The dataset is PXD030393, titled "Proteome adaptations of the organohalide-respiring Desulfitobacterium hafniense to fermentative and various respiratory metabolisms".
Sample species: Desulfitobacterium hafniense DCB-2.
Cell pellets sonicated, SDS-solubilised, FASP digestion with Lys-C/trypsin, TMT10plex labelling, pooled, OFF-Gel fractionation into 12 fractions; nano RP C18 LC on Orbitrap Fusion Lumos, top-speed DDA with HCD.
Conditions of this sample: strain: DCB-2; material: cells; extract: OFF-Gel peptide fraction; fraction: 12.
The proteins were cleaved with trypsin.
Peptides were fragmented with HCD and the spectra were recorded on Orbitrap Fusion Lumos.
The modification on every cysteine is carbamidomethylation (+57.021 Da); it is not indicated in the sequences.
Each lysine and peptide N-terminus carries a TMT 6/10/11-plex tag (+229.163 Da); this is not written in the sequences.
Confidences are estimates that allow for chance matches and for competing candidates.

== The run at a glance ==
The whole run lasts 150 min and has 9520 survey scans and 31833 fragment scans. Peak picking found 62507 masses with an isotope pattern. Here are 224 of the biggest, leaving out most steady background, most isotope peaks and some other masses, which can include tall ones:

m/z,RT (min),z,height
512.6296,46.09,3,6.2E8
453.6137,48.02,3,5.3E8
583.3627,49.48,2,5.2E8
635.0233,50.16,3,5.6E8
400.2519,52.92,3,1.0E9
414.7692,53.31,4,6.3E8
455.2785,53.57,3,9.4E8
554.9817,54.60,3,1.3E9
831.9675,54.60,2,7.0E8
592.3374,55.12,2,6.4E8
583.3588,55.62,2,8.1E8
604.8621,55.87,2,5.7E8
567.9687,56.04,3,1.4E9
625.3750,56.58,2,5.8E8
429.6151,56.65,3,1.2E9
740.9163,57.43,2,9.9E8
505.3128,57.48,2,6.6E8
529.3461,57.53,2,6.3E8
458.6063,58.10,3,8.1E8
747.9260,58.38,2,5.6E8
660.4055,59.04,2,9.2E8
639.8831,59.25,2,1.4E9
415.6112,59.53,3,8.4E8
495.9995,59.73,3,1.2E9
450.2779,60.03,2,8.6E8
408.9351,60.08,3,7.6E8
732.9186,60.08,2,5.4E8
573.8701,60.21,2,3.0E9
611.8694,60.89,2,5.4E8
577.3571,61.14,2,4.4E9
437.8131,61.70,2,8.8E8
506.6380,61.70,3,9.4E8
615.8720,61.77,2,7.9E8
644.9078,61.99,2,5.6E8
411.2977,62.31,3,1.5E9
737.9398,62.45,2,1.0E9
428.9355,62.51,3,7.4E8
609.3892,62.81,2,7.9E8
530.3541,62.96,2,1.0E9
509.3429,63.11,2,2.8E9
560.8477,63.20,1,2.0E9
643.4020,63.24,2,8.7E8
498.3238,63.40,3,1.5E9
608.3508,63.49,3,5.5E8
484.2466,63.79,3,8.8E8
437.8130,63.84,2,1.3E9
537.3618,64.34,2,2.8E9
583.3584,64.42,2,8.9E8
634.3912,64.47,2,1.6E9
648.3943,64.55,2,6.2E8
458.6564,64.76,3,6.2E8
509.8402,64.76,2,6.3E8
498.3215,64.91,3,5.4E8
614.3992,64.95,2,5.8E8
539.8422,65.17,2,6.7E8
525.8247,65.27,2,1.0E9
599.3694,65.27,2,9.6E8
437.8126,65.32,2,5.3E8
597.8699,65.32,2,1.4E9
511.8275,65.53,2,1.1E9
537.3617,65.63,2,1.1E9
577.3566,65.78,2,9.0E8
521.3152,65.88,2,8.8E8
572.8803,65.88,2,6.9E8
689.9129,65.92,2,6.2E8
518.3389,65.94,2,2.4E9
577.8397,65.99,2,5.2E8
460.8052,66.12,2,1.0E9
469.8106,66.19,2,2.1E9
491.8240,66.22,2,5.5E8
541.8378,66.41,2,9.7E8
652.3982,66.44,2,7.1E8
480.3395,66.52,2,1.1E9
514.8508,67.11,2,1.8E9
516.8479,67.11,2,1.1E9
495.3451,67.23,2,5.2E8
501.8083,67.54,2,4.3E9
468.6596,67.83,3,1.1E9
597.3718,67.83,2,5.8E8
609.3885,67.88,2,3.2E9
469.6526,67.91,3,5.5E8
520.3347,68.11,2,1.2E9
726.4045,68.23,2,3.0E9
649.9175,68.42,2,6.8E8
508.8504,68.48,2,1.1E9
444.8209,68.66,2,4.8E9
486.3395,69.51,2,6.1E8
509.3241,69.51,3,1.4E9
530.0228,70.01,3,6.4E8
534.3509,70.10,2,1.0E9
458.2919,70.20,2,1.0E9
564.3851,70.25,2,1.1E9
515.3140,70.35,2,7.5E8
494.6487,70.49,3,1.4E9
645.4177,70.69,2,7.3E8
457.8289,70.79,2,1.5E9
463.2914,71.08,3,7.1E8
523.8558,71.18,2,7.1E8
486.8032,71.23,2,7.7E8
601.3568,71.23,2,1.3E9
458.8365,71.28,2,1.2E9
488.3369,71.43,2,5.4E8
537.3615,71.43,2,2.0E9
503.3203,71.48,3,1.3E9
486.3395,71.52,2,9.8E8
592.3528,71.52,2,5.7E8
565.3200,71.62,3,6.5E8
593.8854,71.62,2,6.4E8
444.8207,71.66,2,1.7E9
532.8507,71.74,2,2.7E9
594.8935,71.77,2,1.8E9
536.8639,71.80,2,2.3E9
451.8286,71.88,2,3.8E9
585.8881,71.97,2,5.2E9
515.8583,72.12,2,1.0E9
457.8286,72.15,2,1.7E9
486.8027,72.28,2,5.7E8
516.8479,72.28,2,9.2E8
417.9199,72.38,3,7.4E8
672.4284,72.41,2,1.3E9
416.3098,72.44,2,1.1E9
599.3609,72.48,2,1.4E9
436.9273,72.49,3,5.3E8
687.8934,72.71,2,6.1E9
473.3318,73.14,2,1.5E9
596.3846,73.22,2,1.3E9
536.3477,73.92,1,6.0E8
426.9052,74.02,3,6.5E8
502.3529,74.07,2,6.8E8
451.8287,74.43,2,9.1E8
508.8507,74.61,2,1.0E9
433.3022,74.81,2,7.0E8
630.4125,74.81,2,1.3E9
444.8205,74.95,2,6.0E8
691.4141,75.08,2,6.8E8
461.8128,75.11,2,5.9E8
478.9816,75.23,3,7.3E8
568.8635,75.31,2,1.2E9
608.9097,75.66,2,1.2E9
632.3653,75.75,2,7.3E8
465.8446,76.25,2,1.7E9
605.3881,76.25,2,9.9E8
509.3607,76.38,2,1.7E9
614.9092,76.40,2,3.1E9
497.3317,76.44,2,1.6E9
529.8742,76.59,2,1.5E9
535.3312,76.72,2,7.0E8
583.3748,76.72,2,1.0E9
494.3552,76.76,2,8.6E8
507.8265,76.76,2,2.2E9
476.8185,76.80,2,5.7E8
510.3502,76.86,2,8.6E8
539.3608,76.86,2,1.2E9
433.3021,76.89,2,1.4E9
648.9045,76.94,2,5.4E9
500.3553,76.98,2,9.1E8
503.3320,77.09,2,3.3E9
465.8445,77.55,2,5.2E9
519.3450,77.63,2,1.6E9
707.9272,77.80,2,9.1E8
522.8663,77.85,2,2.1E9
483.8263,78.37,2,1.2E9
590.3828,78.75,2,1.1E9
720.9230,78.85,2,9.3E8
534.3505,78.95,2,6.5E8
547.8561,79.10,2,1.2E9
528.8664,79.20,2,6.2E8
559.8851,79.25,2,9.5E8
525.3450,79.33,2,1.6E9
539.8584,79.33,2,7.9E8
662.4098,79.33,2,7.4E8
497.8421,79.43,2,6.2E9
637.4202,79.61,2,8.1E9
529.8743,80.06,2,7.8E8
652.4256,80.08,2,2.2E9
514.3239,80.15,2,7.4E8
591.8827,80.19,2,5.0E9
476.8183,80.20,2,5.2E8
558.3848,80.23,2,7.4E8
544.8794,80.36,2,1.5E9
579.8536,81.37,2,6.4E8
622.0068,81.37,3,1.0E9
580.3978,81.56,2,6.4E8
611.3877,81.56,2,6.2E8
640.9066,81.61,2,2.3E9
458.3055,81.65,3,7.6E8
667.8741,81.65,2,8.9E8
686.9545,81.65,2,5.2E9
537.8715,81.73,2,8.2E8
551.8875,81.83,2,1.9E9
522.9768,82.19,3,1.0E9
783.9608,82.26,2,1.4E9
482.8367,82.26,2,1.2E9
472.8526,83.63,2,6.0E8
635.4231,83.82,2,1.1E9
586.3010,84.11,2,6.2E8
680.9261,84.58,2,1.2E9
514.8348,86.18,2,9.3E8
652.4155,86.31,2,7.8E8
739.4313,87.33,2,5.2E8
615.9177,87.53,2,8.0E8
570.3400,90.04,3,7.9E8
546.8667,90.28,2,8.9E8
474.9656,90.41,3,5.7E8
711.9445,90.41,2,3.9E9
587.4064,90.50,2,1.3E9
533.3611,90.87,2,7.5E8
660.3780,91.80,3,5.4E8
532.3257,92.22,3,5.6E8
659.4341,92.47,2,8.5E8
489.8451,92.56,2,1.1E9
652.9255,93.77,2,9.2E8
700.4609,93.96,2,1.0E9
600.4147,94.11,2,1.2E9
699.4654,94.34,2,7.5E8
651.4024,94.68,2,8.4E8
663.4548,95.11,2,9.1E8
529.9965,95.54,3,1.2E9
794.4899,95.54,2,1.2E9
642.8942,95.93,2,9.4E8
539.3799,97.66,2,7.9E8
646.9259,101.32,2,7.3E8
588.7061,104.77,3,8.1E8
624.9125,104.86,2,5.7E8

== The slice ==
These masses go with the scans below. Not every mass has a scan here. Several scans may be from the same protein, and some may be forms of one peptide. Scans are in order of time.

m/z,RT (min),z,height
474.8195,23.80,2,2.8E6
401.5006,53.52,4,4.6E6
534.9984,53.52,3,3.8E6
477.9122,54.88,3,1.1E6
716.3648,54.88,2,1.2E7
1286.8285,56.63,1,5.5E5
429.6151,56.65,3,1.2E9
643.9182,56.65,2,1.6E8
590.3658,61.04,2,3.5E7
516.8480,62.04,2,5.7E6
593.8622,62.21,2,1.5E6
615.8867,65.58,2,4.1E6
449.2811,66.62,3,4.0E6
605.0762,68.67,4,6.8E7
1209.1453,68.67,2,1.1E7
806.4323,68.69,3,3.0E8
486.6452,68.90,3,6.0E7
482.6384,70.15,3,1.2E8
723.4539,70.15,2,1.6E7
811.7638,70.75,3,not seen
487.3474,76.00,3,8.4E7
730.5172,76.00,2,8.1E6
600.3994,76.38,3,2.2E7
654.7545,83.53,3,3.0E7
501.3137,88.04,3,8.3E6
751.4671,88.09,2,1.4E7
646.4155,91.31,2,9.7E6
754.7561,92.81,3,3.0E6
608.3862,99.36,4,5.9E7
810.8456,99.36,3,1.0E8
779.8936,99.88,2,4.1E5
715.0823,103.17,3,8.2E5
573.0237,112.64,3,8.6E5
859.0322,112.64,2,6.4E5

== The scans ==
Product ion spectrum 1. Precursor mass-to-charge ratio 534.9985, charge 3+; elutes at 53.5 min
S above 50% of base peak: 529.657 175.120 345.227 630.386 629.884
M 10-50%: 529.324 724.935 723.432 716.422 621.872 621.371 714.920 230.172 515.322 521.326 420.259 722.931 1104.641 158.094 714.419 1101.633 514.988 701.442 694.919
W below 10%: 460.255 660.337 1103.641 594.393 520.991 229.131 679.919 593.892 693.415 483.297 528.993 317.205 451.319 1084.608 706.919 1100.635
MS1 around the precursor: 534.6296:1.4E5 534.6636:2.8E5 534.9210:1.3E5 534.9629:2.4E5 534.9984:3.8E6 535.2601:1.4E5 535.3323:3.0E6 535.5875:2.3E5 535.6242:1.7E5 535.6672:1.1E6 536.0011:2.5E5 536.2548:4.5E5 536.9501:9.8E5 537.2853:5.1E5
Candidate peptides: {"SLKRAEDVAR": "99%"}
Protein: Small ribosomal subunit protein uS5 (rpsE, B8G1Y3)
Peak identities:
* 175.120 = y1
* 345.227 = y3
* 460.255 = y4
* 660.337 = y6
* 317.205 = b1
* 629.884 = b7++
* 158.094 = y1-NH3
* 229.131 = y2-NH3
* 621.371 = b7-NH3++
* 528.993 = p-H2O+++
* 529.324 = p-NH3+++
* 230.172 = cleaved tag
* 621.872 = b7-NH3++ 13C
* 630.386 = b7++ 13C

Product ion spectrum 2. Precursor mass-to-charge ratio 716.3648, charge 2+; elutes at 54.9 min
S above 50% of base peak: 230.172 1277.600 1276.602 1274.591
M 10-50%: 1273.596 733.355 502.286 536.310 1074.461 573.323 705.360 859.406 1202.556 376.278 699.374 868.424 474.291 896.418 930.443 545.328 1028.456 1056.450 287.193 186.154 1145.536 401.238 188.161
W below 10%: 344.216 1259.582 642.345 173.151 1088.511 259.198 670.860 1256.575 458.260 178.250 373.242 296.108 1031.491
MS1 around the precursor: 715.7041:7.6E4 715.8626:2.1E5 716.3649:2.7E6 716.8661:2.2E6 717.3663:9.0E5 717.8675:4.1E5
Candidate peptides: {"GGGTACYCK": "99%"}
Protein: Cobyrinic acid ac-diamide synthase (Dhaf_2799, B8FXA4)
Peak identities:
* 376.278 = y1
* 536.310 = y2
* 699.374 = y3
* 859.406 = y4
* 930.443 = y5
* 1031.491 = y6
* 1088.511 = y7
* 1145.536 = y8
* 287.193 = b1
* 344.216 = b2
* 401.238 = b3
* 502.286 = b4
* 573.323 = b5
* 733.355 = b6
* 896.418 = b7
* 1056.450 = b8
* 259.198 = a1
* 373.242 = a3
* 474.291 = a4
* 545.328 = a5
* 705.360 = a6
* 868.424 = a7
* 1028.456 = a8
* 230.172 = cleaved tag

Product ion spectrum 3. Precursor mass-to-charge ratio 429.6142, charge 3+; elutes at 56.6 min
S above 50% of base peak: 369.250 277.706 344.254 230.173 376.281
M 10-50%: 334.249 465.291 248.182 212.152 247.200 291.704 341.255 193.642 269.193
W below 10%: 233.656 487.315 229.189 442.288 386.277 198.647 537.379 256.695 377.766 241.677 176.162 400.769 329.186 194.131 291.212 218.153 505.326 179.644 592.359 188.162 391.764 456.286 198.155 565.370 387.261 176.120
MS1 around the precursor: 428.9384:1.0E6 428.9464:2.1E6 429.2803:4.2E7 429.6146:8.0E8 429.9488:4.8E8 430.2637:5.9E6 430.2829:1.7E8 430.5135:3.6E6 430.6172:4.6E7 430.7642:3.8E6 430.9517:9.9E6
Candidate peptides: {"RPVISEK": "98%"}
Protein: Large ribosomal subunit protein uL23 (rplW, B8G1W8)
Peak identities:
* 376.281 = y1
* 505.326 = y2
* 592.359 = y3
* 386.277 = b1
* 193.642 = b1++
* 291.704 = b3++
* 391.764 = b5++
* 456.286 = b6++
* 487.315 = y2-H2O
* 233.656 = b2-NH3++
* 565.370 = b3-NH3
* 230.173 = cleaved tag

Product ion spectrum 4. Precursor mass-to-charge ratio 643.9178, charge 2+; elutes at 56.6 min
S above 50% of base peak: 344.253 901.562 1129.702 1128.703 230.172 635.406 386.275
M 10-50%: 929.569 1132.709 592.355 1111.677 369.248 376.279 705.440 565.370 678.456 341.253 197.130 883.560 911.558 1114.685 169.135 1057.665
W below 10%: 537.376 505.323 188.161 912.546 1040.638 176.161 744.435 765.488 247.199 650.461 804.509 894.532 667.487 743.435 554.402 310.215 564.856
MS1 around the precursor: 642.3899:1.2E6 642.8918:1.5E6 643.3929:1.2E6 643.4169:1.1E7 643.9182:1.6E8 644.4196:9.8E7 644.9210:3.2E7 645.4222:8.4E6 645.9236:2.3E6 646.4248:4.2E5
The same neutral mass as scan 3, in a different charge state and at about the same time. The peaks in common include scan 3's b1, y1, y2 and y3.
Candidate peptides: {"RPVISEK": "99%"}
Protein: Large ribosomal subunit protein uL23 (rplW, B8G1W8)
Peak identities:
* 376.279 = y1
* 505.323 = y2
* 592.355 = y3
* 705.440 = y4
* 804.509 = y5
* 901.562 = y6
* 386.275 = b1
* 911.558 = b6
* 883.560 = y6-H2O
* 565.370 = b3-NH3
* 678.456 = b4-NH3
* 765.488 = b5-NH3
* 894.532 = b6-NH3
* 554.402 = a3
* 635.406 = p-NH3++
* 310.215 = int(PVI)
* 230.172 = cleaved tag

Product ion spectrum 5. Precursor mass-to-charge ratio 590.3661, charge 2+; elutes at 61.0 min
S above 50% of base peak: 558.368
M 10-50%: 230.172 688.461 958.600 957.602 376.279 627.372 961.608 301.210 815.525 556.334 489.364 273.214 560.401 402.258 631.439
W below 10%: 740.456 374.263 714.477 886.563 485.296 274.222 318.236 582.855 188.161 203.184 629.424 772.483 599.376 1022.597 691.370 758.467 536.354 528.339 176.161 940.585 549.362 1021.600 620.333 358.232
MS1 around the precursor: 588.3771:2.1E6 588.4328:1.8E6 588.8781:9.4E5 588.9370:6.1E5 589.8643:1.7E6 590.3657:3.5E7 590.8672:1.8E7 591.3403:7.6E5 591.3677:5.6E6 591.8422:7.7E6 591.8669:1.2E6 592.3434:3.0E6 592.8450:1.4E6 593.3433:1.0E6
Candidate peptides: {"ATM(ox)AALK": "99%"}
Protein: Small ribosomal subunit protein uS5 (rpsE, B8G1Y3)
Peak identities:
* 376.279 = y1
* 489.364 = y2
* 560.401 = y3
* 631.439 = y4
* 301.210 = b1
* 402.258 = b2
* 620.333 = b4
* 691.370 = b5
* 714.477 = y5-CH4SO
* 815.525 = y6-CH4SO
* 485.296 = b3-CH4SO
* 556.334 = b4-CH4SO
* 627.372 = b5-CH4SO
* 740.456 = b6-CH4SO
* 273.214 = a1
* 374.263 = a2
* 558.368 = p-CH4SO++
* 230.172 = cleaved tag

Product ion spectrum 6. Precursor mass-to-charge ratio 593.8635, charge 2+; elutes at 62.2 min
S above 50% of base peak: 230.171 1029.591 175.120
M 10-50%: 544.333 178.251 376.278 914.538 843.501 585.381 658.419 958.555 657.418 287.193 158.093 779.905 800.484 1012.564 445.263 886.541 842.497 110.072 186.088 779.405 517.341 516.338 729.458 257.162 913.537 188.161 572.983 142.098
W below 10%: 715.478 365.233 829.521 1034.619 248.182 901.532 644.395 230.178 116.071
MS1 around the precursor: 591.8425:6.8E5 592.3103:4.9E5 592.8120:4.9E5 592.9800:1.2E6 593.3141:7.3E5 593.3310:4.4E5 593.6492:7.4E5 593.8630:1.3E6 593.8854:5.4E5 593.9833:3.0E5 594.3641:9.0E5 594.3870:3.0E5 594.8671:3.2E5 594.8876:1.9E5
Candidate peptides: {"GTGVIAGGAVR": "99%"}
Protein: Small ribosomal subunit protein uS5 (rpsE, B8G1Y3)
Peak identities:
* 175.120 = y1
* 287.193 = b1
* 445.263 = b3
* 544.333 = b4
* 657.418 = b5
* 842.497 = b8
* 913.537 = b9
* 158.093 = y1-NH3
* 257.162 = y2-NH3
* 516.338 = a4
* 186.088 = int(AGG)
* 230.171 = cleaved tag

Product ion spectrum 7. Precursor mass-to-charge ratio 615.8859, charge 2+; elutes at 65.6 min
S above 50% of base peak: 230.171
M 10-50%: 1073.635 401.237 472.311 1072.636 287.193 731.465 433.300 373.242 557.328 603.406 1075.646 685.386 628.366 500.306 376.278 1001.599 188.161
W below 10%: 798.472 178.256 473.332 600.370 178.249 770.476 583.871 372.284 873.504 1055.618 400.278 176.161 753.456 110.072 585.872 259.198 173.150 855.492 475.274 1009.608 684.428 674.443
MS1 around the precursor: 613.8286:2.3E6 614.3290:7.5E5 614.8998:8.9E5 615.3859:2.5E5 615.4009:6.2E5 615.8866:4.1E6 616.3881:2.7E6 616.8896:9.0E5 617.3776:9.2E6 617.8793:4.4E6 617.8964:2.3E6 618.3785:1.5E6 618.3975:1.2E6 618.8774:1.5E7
Candidate peptides: {"GNVGAGLGK": "99%"}
Protein: Small ribosomal subunit protein uS5 (rpsE, B8G1Y3)
Peak identities:
* 376.278 = y1
* 433.300 = y2
* 603.406 = y4
* 674.443 = y5
* 731.465 = y6
* 287.193 = b1
* 401.237 = b2
* 500.306 = b3
* 557.328 = b4
* 628.366 = b5
* 685.386 = b6
* 798.472 = b7
* 855.492 = b8
* 259.198 = a1
* 373.242 = a2
* 472.311 = a3
* 600.370 = a5
* 770.476 = a7
* 230.171 = cleaved tag

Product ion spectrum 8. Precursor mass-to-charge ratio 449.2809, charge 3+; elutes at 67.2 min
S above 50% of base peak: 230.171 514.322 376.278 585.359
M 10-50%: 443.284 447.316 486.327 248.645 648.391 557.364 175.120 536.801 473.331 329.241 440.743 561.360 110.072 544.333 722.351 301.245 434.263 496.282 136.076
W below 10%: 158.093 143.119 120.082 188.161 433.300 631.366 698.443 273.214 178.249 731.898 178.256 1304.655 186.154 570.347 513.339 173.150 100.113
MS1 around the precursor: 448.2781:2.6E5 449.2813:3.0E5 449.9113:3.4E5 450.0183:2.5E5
Candidate peptides: {"VNAAISNAK": "99%"}
Protein: DNA-3-methyladenine glycosylase I (Dhaf_1933, B8FR58)
Peak identities:
* 376.278 = y1
* 447.316 = y2
* 561.360 = y3
* 648.391 = y4
* 329.241 = b1
* 443.284 = b2
* 514.322 = b3
* 585.359 = b4
* 698.443 = b5
* 544.333 = y3-NH3
* 631.366 = y4-NH3
* 301.245 = a1
* 486.327 = a3
* 557.364 = a4
* 230.171 = cleaved tag

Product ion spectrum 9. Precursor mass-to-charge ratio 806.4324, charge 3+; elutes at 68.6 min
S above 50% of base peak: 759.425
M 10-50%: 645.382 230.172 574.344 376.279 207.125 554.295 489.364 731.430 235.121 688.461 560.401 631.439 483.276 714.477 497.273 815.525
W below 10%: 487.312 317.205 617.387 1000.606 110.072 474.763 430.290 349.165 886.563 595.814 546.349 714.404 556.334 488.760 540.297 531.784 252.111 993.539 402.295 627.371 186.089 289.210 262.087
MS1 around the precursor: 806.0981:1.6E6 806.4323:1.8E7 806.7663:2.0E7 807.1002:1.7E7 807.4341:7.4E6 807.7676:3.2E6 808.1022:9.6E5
Relative to scan 5, the neutral mass is about 1237.56 Da heavier. The peaks in common include scan 5's y1, y2, y3 and y4.
Candidate peptides: {"SLGSANPHNM(ox)VNATM(ox)AALK": "99%"}
Protein: Small ribosomal subunit protein uS5 (rpsE, B8G1Y3)
Peak identities:
* 376.279 = y1
* 489.364 = y2
* 560.401 = y3
* 631.439 = y4
* 317.205 = b1
* 430.290 = b2
* 487.312 = b3
* 574.344 = b4
* 645.382 = b5
* 759.425 = b6
* 993.539 = b8
* 497.273 = b8++
* 554.295 = b9++
* 714.477 = y5-CH4SO
* 815.525 = y6-CH4SO
* 886.563 = y7-CH4SO
* 1000.606 = y8-CH4SO
* 556.334 = b4-H2O
* 627.371 = b5-H2O
* 488.760 = b8-NH3++
* 289.210 = a1
* 402.295 = a2
* 546.349 = a4
* 617.387 = a5
* 731.430 = a6
* 186.089 = int(AN)
* 207.125 = int(PH-CO)
* 235.121 = int(PH)
* 252.111 = int(HN)
* 262.087 = int(NM(ox))
* 349.165 = int(NPH)
* 110.072 = H immonium
* 230.172 = cleaved tag

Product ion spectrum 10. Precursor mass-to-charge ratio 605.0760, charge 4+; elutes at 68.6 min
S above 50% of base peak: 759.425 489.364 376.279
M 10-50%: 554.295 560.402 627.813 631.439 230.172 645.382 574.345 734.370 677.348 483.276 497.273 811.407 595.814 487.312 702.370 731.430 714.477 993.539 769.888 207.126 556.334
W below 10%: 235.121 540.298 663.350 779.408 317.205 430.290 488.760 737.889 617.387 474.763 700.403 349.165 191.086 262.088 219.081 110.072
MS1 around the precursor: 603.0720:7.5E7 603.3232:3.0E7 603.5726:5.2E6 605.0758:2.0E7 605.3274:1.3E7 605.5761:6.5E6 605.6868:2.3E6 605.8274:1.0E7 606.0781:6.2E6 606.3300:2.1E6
Same neutral mass as scan 9, in a different charge state and at about the same time. Recurring here: scan 9's b6, b8, b8++, b9++, y1, y2, y3 and y4.
Candidate peptides: {"SLGSANPHNM(ox)VNATM(ox)AALK": "99%"}
Protein: Small ribosomal subunit protein uS5 (rpsE, B8G1Y3)
Peak identities:
* 376.279 = y1
* 489.364 = y2
* 560.402 = y3
* 631.439 = y4
* 317.205 = b1
* 430.290 = b2
* 487.312 = b3
* 574.345 = b4
* 645.382 = b5
* 759.425 = b6
* 993.539 = b8
* 497.273 = b8++
* 554.295 = b9++
* 627.813 = b10++
* 677.348 = b11++
* 734.370 = b12++
* 769.888 = b13++
* 714.477 = y5-CH4SO
* 556.334 = b4-H2O
* 488.760 = b8-NH3++
* 811.407 = b14-H2O++
* 617.387 = a5
* 731.430 = a6
* 191.086 = int(M(ox)A-CO)
* 207.126 = int(PH-CO)
* 219.081 = int(M(ox)A)
* 235.121 = int(PH)
* 262.088 = int(NM(ox))
* 349.165 = int(NPH)
* 110.072 = H immonium
* 230.172 = cleaved tag

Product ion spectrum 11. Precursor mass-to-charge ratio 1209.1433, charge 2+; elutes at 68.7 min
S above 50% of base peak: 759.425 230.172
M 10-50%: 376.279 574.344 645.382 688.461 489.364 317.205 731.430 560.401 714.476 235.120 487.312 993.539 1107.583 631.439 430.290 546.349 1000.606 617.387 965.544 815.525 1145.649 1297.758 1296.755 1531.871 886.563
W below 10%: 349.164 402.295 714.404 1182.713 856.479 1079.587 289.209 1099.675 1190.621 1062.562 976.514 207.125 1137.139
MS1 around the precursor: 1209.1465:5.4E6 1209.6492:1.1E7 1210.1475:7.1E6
Same neutral mass as scan 10, in a different charge state and at about the same time. The peaks in common include scan 10's b4, b5, b6, b8, y1, y2, y3 and y4.
Candidate peptides: {"SLGSANPHNM(ox)VNATM(ox)AALK": "99%"}
Protein: Small ribosomal subunit protein uS5 (rpsE, B8G1Y3)
Peak identities:
* 376.279 = y1
* 489.364 = y2
* 560.401 = y3
* 631.439 = y4
* 317.205 = b1
* 430.290 = b2
* 487.312 = b3
* 574.344 = b4
* 645.382 = b5
* 759.425 = b6
* 856.479 = b7
* 993.539 = b8
* 1107.583 = b9
* 714.476 = y5-CH4SO
* 815.525 = y6-CH4SO
* 886.563 = y7-CH4SO
* 1000.606 = y8-CH4SO
* 1099.675 = y9-CH4SO
* 976.514 = b8-NH3
* 1190.621 = b10-CH4SO
* 289.209 = a1
* 402.295 = a2
* 546.349 = a4
* 617.387 = a5
* 731.430 = a6
* 965.544 = a8
* 1079.587 = a9
* 207.125 = int(PH-CO)
* 235.120 = int(PH)
* 349.164 = int(NPH)
* 230.172 = cleaved tag

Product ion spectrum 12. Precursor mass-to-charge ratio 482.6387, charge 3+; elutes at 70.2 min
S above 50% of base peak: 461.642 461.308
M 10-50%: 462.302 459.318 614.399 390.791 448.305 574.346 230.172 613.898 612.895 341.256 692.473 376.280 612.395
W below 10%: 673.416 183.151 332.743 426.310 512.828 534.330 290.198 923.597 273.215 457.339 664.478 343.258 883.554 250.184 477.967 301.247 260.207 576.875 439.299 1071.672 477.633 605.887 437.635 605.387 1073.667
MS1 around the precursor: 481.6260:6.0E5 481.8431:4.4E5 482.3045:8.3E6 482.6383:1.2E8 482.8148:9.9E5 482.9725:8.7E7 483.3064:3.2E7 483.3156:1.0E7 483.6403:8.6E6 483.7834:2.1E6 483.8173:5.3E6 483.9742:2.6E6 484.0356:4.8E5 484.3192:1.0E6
Candidate peptides: {"LRPIVDM(ox)K": "90%"}
Protein: Cobyrinic acid ac-diamide synthase (Dhaf_2799, B8FXA4)
Peak identities:
* 376.280 = y1
* 343.258 = b1
* 250.184 = b2++
* 923.597 = b6
* 462.302 = b6++
* 459.318 = y2-CH4SO
* 574.346 = y3-CH4SO
* 673.416 = y4-CH4SO
* 883.554 = y6-CH4SO
* 290.198 = b3-NH3++
* 692.473 = b4-NH3
* 461.308 = p-CH4SO+++
* 230.172 = cleaved tag
* 461.642 = p-CH4SO+++ 13C

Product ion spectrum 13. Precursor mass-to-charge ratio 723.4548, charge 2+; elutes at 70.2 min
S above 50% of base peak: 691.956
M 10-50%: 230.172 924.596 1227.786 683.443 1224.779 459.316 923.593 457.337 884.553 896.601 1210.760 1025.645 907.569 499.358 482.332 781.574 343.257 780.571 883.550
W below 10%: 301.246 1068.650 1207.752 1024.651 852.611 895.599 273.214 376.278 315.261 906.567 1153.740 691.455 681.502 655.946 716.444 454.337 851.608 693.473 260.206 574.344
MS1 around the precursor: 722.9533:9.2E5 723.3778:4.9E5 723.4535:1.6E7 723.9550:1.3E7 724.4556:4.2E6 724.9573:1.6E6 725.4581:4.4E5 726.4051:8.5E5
The same neutral mass as scan 12, at another charge and at about the same time. The peaks in common include scan 12's b1, b6 and y1.
Candidate peptides: {"LRPIVDM(ox)K": "90%"}
Protein: Cobyrinic acid ac-diamide synthase (Dhaf_2799, B8FXA4)
Peak identities:
* 376.278 = y1
* 343.257 = b1
* 499.358 = b2
* 923.593 = b6
* 459.316 = y2-CH4SO
* 574.344 = y3-CH4SO
* 883.550 = y6-CH4SO
* 482.332 = b2-NH3
* 906.567 = b6-NH3
* 315.261 = a1
* 691.455 = p-CH4SO++
* 230.172 = cleaved tag

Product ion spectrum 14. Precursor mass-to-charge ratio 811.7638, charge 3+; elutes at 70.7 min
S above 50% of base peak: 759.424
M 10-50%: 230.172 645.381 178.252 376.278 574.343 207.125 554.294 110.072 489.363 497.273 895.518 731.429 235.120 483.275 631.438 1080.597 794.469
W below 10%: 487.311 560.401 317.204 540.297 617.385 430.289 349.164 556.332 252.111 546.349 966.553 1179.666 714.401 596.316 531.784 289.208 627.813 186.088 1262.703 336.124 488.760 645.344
Against scan 9, this peptide measures about 15.99 Da heavier. Recurring here: scan 9's b5, b6, b8++, b9++, y1, y2, y3 and y4.
Candidate peptides: {"SLGSANPHNM(ox)VNATM(diox)AALK": "90%"}
Protein: Small ribosomal subunit protein uS5 (rpsE, B8G1Y3)
Peak identities:
* 376.278 = y1
* 489.363 = y2
* 560.401 = y3
* 631.438 = y4
* 794.469 = y5
* 895.518 = y6
* 966.553 = y7
* 1080.597 = y8
* 1179.666 = y9
* 317.204 = b1
* 430.289 = b2
* 487.311 = b3
* 574.343 = b4
* 645.381 = b5
* 759.424 = b6
* 497.273 = b8++
* 554.294 = b9++
* 627.813 = b10++
* 1262.703 = y10-CH4SO
* 556.332 = b4-H2O
* 488.760 = b8-NH3++
* 289.208 = a1
* 546.349 = a4
* 617.385 = a5
* 731.429 = a6
* 186.088 = int(AN)
* 207.125 = int(PH-CO)
* 235.120 = int(PH)
* 252.111 = int(HN)
* 336.124 = int(ATM(diox))
* 349.164 = int(NPH)
* 110.072 = H immonium
* 230.172 = cleaved tag

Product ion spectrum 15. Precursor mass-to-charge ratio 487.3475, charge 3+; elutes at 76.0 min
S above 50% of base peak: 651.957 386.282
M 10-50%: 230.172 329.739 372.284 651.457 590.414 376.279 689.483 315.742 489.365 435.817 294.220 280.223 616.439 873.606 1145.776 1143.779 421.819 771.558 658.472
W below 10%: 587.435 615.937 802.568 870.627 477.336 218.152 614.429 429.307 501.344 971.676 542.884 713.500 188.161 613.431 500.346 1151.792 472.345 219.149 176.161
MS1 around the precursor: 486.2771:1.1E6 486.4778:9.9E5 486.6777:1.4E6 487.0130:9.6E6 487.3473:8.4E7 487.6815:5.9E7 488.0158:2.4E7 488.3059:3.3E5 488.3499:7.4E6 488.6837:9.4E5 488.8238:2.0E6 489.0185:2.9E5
Candidate peptides: {"KAIVTLK": "99%"}
Protein: Large ribosomal subunit protein uL23 (rplW, B8G1W8)
Peak identities:
* 376.279 = y1
* 489.365 = y2
* 590.414 = y3
* 689.483 = y4
* 802.568 = y5
* 873.606 = y6
* 587.435 = b1
* 294.220 = b1++
* 658.472 = b2
* 329.739 = b2++
* 771.558 = b3
* 386.282 = b3++
* 870.627 = b4
* 435.817 = b4++
* 971.676 = b5
* 542.884 = b6++
* 477.336 = b5-H2O++
* 230.172 = cleaved tag

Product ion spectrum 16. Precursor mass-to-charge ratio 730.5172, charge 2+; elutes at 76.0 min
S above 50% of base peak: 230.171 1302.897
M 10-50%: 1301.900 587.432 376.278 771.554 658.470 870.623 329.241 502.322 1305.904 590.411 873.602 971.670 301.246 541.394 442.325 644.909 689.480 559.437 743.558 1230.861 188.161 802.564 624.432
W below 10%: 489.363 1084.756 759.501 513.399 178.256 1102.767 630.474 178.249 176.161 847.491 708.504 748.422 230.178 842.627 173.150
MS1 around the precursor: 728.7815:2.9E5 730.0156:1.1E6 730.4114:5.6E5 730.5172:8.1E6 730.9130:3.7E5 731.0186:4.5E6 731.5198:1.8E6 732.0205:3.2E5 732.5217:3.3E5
Same neutral mass as scan 15, in a different charge state and at about the same time. Shared peaks include that scan's b4, b5, y1, y2, y3, y4, y5 and y6.
Candidate peptides: {"KAIVTLK": "99%"}
Protein: Large ribosomal subunit protein uL23 (rplW, B8G1W8)
Peak identities:
* 376.278 = y1
* 489.363 = y2
* 590.411 = y3
* 689.480 = y4
* 802.564 = y5
* 873.602 = y6
* 587.432 = b1
* 658.470 = b2
* 771.554 = b3
* 870.623 = b4
* 971.670 = b5
* 1084.756 = b6
* 559.437 = a1
* 630.474 = a2
* 743.558 = a3
* 842.627 = a4
* 230.171 = cleaved tag

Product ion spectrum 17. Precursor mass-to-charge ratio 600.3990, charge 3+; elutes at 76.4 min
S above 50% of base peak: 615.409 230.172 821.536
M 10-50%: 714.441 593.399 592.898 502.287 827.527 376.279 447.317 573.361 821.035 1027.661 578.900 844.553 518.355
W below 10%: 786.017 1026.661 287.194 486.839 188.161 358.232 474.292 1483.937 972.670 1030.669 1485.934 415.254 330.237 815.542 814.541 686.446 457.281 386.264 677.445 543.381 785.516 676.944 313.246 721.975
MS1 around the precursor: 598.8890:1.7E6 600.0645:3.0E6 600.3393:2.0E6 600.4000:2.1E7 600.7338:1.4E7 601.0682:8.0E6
Candidate peptides: {"GAGSVLLKPAAK": "99%"}
Protein: Small ribosomal subunit protein uS5 (rpsE, B8G1Y3)
Peak identities:
* 376.279 = y1
* 447.317 = y2
* 518.355 = y3
* 615.409 = y4
* 972.670 = y5
* 486.839 = y5++
* 543.381 = y6++
* 287.194 = b1
* 358.232 = b2
* 415.254 = b3
* 502.287 = b4
* 714.441 = b6
* 827.527 = b7
* 592.898 = b8++
* 676.944 = b10++
* 330.237 = a2
* 474.292 = a4
* 686.446 = a6
* 230.172 = cleaved tag
* 593.399 = b8++ 13C
* 677.445 = b10++ 13C

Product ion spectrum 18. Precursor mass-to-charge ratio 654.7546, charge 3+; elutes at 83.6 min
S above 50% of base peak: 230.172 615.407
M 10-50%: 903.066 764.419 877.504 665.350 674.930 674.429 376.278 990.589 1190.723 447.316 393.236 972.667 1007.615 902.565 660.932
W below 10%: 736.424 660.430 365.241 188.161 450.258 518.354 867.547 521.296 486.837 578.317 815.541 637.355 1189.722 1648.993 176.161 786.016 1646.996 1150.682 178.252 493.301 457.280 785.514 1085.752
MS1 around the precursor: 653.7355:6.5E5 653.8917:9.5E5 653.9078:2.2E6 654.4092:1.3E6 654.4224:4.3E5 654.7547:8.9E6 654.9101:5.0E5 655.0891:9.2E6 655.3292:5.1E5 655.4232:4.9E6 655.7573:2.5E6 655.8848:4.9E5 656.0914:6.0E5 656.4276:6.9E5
Compared with scan 17, the neutral mass is about 163.07 Da heavier. Shared peaks include scan 17's y1, y2, y3, y4, y5 and y5++. Moved by the same mass: that scan's b1 to 450.258 (b2 here), b2 to 521.296 (b3 here), b3 to 578.317 (b4 here), b4 to 665.350 (b5 here), b6 to 877.504 (b7 here).
Candidate peptides: {"YGAGSVLLKPAAK": "99%"}
Protein: Small ribosomal subunit protein uS5 (rpsE, B8G1Y3)
Peak identities:
* 376.278 = y1
* 447.316 = y2
* 518.354 = y3
* 615.407 = y4
* 972.667 = y5
* 486.837 = y5++
* 1085.752 = y6
* 785.514 = y12++
* 393.236 = b1
* 450.258 = b2
* 521.296 = b3
* 578.317 = b4
* 665.350 = b5
* 764.419 = b6
* 877.504 = b7
* 990.589 = b8
* 674.429 = b9++
* 365.241 = a1
* 493.301 = a3
* 637.355 = a5
* 736.424 = a6
* 230.172 = cleaved tag
* 674.930 = b9++ 13C
* 786.016 = y12++ 13C

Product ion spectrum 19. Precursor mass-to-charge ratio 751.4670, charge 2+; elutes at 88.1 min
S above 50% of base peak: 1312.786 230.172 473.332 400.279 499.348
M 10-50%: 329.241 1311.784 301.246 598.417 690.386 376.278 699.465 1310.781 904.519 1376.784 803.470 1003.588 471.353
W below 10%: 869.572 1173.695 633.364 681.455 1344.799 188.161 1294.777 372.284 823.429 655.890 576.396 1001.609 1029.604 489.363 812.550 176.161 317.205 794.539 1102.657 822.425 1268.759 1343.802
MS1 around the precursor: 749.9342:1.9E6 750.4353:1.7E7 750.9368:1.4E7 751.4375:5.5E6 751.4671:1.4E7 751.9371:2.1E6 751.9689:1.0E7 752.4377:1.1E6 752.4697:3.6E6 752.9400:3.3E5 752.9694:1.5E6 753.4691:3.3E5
Candidate peptides: {"VAVVTLGCPK": "99%"}
Protein: Ribosomal protein uS12 methylthiotransferase RimO (rimO, Q24W37)
Peak identities:
* 376.278 = y1
* 473.332 = y2
* 633.364 = y3
* 690.386 = y4
* 803.470 = y5
* 904.519 = y6
* 1003.588 = y7
* 1102.657 = y8
* 1173.695 = y9
* 329.241 = b1
* 400.279 = b2
* 499.348 = b3
* 598.417 = b4
* 699.465 = b5
* 812.550 = b6
* 869.572 = b7
* 1029.604 = b8
* 681.455 = b5-H2O
* 794.539 = b6-H2O
* 301.246 = a1
* 372.284 = a2
* 471.353 = a3
* 1001.609 = a8
* 230.172 = cleaved tag

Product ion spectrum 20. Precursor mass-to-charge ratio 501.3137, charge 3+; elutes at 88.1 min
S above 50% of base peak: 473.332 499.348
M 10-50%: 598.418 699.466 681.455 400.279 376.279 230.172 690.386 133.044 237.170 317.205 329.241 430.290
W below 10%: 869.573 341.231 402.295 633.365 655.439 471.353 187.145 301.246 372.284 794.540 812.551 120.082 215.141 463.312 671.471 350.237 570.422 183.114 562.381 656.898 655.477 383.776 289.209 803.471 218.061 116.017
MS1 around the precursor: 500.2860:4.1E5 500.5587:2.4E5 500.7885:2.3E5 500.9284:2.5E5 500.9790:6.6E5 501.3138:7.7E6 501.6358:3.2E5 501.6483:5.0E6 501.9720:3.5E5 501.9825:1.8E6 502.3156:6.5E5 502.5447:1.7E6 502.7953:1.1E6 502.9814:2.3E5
Same neutral mass as scan 19, at another charge and at about the same time. The peaks in common include scan 19's b5, b6, b7, y1, y2, y3, y4 and y5.
Candidate peptides: {"VAVVTLGCPK": "99%"}
Protein: Ribosomal protein uS12 methylthiotransferase RimO (rimO, Q24W37)
Peak identities:
* 376.279 = y1
* 473.332 = y2
* 237.170 = y2++
* 633.365 = y3
* 690.386 = y4
* 803.471 = y5
* 329.241 = b1
* 400.279 = b2
* 499.348 = b3
* 598.418 = b4
* 699.466 = b5
* 812.551 = b6
* 869.573 = b7
* 681.455 = b5-H2O
* 794.540 = b6-H2O
* 301.246 = a1
* 372.284 = a2
* 471.353 = a3
* 570.422 = a4
* 671.471 = a5
* 187.145 = int(TL-CO)
* 215.141 = int(TL)
* 218.061 = int(GC)
* 133.044 = C(cam) immonium
* 230.172 = cleaved tag

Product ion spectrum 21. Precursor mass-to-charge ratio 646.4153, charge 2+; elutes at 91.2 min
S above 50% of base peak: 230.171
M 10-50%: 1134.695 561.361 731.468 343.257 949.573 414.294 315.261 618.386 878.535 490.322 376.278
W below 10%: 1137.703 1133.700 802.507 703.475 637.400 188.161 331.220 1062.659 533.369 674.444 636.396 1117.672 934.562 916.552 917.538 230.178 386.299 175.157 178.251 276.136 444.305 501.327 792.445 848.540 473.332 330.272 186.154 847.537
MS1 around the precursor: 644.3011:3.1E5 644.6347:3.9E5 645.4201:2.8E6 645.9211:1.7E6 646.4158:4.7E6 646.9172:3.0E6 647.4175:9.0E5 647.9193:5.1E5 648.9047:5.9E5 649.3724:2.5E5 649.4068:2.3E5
Candidate peptides: no peptide assigned

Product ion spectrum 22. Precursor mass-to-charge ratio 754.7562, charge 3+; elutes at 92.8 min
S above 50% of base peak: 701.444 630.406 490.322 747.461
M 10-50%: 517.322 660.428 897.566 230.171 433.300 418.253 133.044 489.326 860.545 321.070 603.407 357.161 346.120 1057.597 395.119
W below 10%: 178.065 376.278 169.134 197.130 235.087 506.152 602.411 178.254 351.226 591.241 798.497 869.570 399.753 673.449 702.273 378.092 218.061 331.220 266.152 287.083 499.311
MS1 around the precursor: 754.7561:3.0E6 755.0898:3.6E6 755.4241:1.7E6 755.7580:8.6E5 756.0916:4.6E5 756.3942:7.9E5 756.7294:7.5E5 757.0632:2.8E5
Candidate peptides: {"TSVIAPVCCGQISGLGGK": "99%"}
Protein: 3-dehydroquinate dehydratase (aroQ, B8FQ77)
Peak identities:
* 376.278 = y1
* 433.300 = y2
* 490.322 = y3
* 603.407 = y4
* 660.428 = y5
* 747.461 = y6
* 860.545 = y7
* 331.220 = b1
* 418.253 = b2
* 517.322 = b3
* 630.406 = b4
* 701.444 = b5
* 798.497 = b6
* 897.566 = b7
* 1057.597 = b8
* 499.311 = b3-H2O
* 489.326 = a3
* 602.411 = a4
* 673.449 = a5
* 869.570 = a7
* 169.134 = int(PV-CO)
* 197.130 = int(PV)
* 218.061 = int(CG)
* 321.070 = int(CC)
* 346.120 = int(CGQ)
* 357.161 = int(PVC)
* 378.092 = int(CCG)
* 506.152 = int(CCGQ)
* 702.273 = int(PVCCGQ)
* 133.044 = C(cam) immonium
* 230.171 = cleaved tag

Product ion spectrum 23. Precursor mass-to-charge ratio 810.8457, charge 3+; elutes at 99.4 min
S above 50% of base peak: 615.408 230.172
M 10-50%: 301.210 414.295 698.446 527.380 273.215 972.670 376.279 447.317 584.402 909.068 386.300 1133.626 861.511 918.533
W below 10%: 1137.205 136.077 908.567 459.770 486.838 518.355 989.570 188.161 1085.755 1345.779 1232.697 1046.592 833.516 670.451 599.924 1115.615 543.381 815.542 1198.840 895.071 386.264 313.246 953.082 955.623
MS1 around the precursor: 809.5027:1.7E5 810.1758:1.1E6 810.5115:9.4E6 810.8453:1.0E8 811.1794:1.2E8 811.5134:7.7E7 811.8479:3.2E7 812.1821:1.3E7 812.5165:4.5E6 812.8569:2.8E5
Relative to scan 18, this peptide measures about 468.27 Da heavier. Shared peaks include that scan's y1, y2, y3, y4, y5, y5++ and y6. Moved by the same mass: scan 18's b1 to 861.511 (b6 here), b2 to 918.533 (b7 here), b3 to 989.570 (b8 here), b4 to 1046.592 (b9 here), b5 to 1133.626 (b10 here).
Candidate peptides: {"AILGNYGAGSVLLKPAAK": "99%"}
Protein: Small ribosomal subunit protein uS5 (rpsE, B8G1Y3)
Peak identities:
* 376.279 = y1
* 447.317 = y2
* 518.355 = y3
* 615.408 = y4
* 972.670 = y5
* 486.838 = y5++
* 1085.755 = y6
* 543.381 = y6++
* 1198.840 = y7
* 599.924 = y7++
* 301.210 = b1
* 414.295 = b2
* 527.380 = b3
* 584.402 = b4
* 698.446 = b5
* 861.511 = b6
* 918.533 = b7
* 989.570 = b8
* 1046.592 = b9
* 1133.626 = b10
* 1232.697 = b11
* 1345.779 = b12
* 908.567 = b14++
* 1115.615 = b10-H2O
* 273.215 = a1
* 386.300 = a2
* 670.451 = a5
* 833.516 = a6
* 136.077 = Y immonium
* 230.172 = cleaved tag
* 909.068 = b14++ 13C

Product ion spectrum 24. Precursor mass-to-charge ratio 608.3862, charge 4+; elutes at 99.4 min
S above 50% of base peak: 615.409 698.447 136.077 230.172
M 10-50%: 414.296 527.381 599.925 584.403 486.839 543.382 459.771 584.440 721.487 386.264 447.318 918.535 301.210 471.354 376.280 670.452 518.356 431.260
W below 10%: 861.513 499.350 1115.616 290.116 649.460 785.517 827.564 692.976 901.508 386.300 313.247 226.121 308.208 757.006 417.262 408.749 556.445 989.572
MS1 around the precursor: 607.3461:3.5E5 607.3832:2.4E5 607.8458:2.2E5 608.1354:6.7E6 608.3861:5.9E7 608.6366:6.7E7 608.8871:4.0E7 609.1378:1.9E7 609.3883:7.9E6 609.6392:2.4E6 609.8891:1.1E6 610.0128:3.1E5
The same neutral mass as scan 23, in a different charge state and at about the same time. The peaks in common include that scan's b8, y1, y2, y3, y4, y5++, y6++ and y7++.
Candidate peptides: {"AILGNYGAGSVLLKPAAK": "99%"}
Protein: Small ribosomal subunit protein uS5 (rpsE, B8G1Y3)
Peak identities:
* 376.280 = y1
* 447.318 = y2
* 518.356 = y3
* 615.409 = y4
* 308.208 = y4++
* 486.839 = y5++
* 543.382 = y6++
* 599.925 = y7++
* 649.460 = y8++
* 692.976 = y9++
* 721.487 = y10++
* 757.006 = y11++
* 785.517 = y12++
* 301.210 = b1
* 414.296 = b2
* 527.381 = b3
* 584.403 = b4
* 698.447 = b5
* 861.513 = b6
* 918.535 = b7
* 989.572 = b8
* 901.508 = b7-NH3
* 1115.616 = b10-H2O
* 386.300 = a2
* 670.452 = a5
* 471.354 = int(LK)
* 584.440 = int(LLK)
* 136.077 = Y immonium
* 230.172 = cleaved tag

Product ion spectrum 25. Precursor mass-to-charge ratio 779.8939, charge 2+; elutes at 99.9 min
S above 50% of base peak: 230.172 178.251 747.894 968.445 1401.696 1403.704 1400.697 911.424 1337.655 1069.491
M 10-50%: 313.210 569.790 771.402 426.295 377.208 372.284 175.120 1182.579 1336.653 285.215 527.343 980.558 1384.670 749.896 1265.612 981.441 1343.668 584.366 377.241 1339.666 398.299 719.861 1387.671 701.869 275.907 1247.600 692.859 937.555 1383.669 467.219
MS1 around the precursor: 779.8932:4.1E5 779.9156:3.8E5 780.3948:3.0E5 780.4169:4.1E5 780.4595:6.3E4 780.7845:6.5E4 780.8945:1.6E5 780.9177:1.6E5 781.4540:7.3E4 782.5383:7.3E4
Candidate peptides: none found

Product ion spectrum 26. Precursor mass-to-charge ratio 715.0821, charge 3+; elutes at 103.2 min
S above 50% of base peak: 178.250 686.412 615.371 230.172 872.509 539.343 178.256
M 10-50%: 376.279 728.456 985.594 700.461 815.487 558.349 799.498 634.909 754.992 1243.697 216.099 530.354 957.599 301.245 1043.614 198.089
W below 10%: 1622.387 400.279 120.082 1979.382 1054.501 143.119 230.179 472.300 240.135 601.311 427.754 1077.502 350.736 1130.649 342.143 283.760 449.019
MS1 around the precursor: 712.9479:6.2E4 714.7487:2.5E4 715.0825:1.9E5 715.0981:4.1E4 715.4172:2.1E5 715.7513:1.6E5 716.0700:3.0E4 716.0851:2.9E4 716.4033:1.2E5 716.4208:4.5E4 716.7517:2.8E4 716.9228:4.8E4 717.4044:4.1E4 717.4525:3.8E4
Candidate peptides: {"VAGTGISGLGSNTIFYK": "99%"}
Protein: Uncharacterized protein (Dhaf_3332, B8G2K0)
Peak identities:
* 376.279 = y1
* 539.343 = y2
* 686.412 = y3
* 799.498 = y4
* 400.279 = b2
* 558.349 = b4
* 615.371 = b5
* 728.456 = b6
* 815.487 = b7
* 872.509 = b8
* 985.594 = b9
* 1243.697 = b12
* 301.245 = a1
* 530.354 = a4
* 700.461 = a6
* 957.599 = a9
* 198.089 = int(NT-H2O)
* 216.099 = int(NT)
* 120.082 = F immonium
* 230.172 = cleaved tag

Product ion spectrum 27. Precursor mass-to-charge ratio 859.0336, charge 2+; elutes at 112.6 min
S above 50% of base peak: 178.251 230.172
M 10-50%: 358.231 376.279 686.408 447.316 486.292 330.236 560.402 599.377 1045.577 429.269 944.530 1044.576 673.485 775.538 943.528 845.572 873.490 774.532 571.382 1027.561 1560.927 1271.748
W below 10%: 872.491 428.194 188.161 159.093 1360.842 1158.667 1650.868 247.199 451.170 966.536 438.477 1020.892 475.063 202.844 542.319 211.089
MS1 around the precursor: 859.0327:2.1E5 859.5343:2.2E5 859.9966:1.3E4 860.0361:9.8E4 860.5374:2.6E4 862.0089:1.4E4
Candidate peptides: {"QAGLSWATILAK": "99%"}
Protein: DNA-3-methyladenine glycosylase I (Dhaf_1933, B8FR58)
Peak identities:
* 376.279 = y1
* 447.316 = y2
* 560.402 = y3
* 673.485 = y4
* 774.532 = y5
* 845.572 = y6
* 358.231 = b1
* 429.269 = b2
* 486.292 = b3
* 599.377 = b4
* 686.408 = b5
* 872.491 = b6
* 943.528 = b7
* 1044.576 = b8
* 330.236 = a1
* 571.382 = a4
* 159.093 = W immonium
* 230.172 = cleaved tag
* 1045.577 = b8 13C

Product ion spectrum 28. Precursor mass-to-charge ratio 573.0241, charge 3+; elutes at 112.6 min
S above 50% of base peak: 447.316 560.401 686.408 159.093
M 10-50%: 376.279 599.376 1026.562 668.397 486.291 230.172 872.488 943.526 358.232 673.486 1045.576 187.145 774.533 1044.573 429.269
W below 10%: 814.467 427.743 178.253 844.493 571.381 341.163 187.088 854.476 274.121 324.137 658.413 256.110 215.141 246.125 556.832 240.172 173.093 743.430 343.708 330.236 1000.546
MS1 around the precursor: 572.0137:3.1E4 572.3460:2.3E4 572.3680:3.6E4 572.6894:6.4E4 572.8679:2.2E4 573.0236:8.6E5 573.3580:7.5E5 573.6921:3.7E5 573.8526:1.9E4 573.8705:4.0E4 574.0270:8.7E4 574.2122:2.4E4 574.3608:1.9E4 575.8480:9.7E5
The same neutral mass as scan 27, at another charge and at about the same time. Shared peaks include that scan's b6, b7, b8, y1, y2, y3, y4 and y5.
Candidate peptides: {"QAGLSWATILAK": "99%"}
Protein: DNA-3-methyladenine glycosylase I (Dhaf_1933, B8FR58)
Peak identities:
* 376.279 = y1
* 447.316 = y2
* 560.401 = y3
* 673.486 = y4
* 774.533 = y5
* 358.232 = b1
* 429.269 = b2
* 486.291 = b3
* 599.376 = b4
* 686.408 = b5
* 872.488 = b6
* 943.526 = b7
* 1044.573 = b8
* 668.397 = b5-H2O
* 854.476 = b6-H2O
* 1026.562 = b8-H2O
* 330.236 = a1
* 571.381 = a4
* 658.413 = a5
* 844.493 = a6
* 173.093 = int(AT)
* 187.145 = int(TI-CO)
* 215.141 = int(TI)
* 246.125 = int(SW-CO)
* 256.110 = int(SW-H2O)
* 274.121 = int(SW)
* 159.093 = W immonium
* 230.172 = cleaved tag
* 1045.576 = b8 13C

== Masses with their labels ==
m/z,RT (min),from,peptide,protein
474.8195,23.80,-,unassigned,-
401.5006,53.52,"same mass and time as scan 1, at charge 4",SLKRAEDVAR,rpsE
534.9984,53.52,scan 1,SLKRAEDVAR,rpsE
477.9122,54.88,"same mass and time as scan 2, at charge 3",GGGTACYCK,Cobyrinic acid ac-diamide synthase (B8FXA4)
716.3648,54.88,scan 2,GGGTACYCK,Cobyrinic acid ac-diamide synthase (B8FXA4)
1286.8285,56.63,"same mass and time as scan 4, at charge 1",RPVISEK,rplW
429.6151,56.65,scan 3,RPVISEK,rplW
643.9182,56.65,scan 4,RPVISEK,rplW
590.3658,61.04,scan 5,ATM(ox)AALK,rpsE
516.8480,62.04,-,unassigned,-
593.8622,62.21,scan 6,GTGVIAGGAVR,rpsE
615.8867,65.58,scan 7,GNVGAGLGK,rpsE
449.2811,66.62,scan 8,VNAAISNAK,DNA-3-methyladenine glycosylase I (B8FR58)
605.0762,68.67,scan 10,SLGSANPHNM(ox)VNATM(ox)AALK,rpsE
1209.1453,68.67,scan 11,SLGSANPHNM(ox)VNATM(ox)AALK,rpsE
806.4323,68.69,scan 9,SLGSANPHNM(ox)VNATM(ox)AALK,rpsE
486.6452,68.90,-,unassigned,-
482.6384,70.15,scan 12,LRPIVDM(ox)K,Cobyrinic acid ac-diamide synthase (B8FXA4)
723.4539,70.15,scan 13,LRPIVDM(ox)K,Cobyrinic acid ac-diamide synthase (B8FXA4)
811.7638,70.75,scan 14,SLGSANPHNM(ox)VNATM(diox)AALK,rpsE
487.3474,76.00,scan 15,KAIVTLK,rplW
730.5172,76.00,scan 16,KAIVTLK,rplW
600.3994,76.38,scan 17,GAGSVLLKPAAK,rpsE
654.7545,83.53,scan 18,YGAGSVLLKPAAK,rpsE
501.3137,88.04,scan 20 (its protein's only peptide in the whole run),VAVVTLGCPK,rimO (rests on one peptide)
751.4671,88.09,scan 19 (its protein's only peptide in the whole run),VAVVTLGCPK,rimO (rests on one peptide)
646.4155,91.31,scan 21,unassigned,-
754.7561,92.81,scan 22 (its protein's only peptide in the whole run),TSVIAPVCCGQISGLGGK,aroQ (rests on one peptide)
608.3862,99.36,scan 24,AILGNYGAGSVLLKPAAK,rpsE
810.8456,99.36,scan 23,AILGNYGAGSVLLKPAAK,rpsE
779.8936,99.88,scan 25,unassigned,-
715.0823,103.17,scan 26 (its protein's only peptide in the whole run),VAGTGISGLGSNTIFYK,Uncharacterized protein (B8G2K0) (rests on one peptide)
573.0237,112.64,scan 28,QAGLSWATILAK,DNA-3-methyladenine glycosylase I (B8FR58)
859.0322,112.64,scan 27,QAGLSWATILAK,DNA-3-methyladenine glycosylase I (B8FR58)

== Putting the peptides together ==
- Scans 1, 5, 6, 7, 9, 10, 11, 14, 17, 18, 23 and 24: 8 peptides of Small ribosomal subunit protein uS5 (rpsE, B8G1Y3). These scans cover residues 44-52, 84-112 and 127-155 of its 166 residues.
- Scans 2, 12 and 13: 2 peptides of Cobyrinic acid ac-diamide synthase (Dhaf_2799, B8FXA4). These scans cover residues 56-63 and 107-115 of its 255 residues.
- Scans 3, 4, 15 and 16: 2 peptides of Large ribosomal subunit protein uL23 (rplW, B8G1W8). These scans cover residues 10-16 and 78-84 of its 95 residues.
- Scans 8, 27 and 28: 2 peptides of DNA-3-methyladenine glycosylase I (Dhaf_1933, B8FR58). These scans cover residues 45-56 and 96-104 of its 193 residues.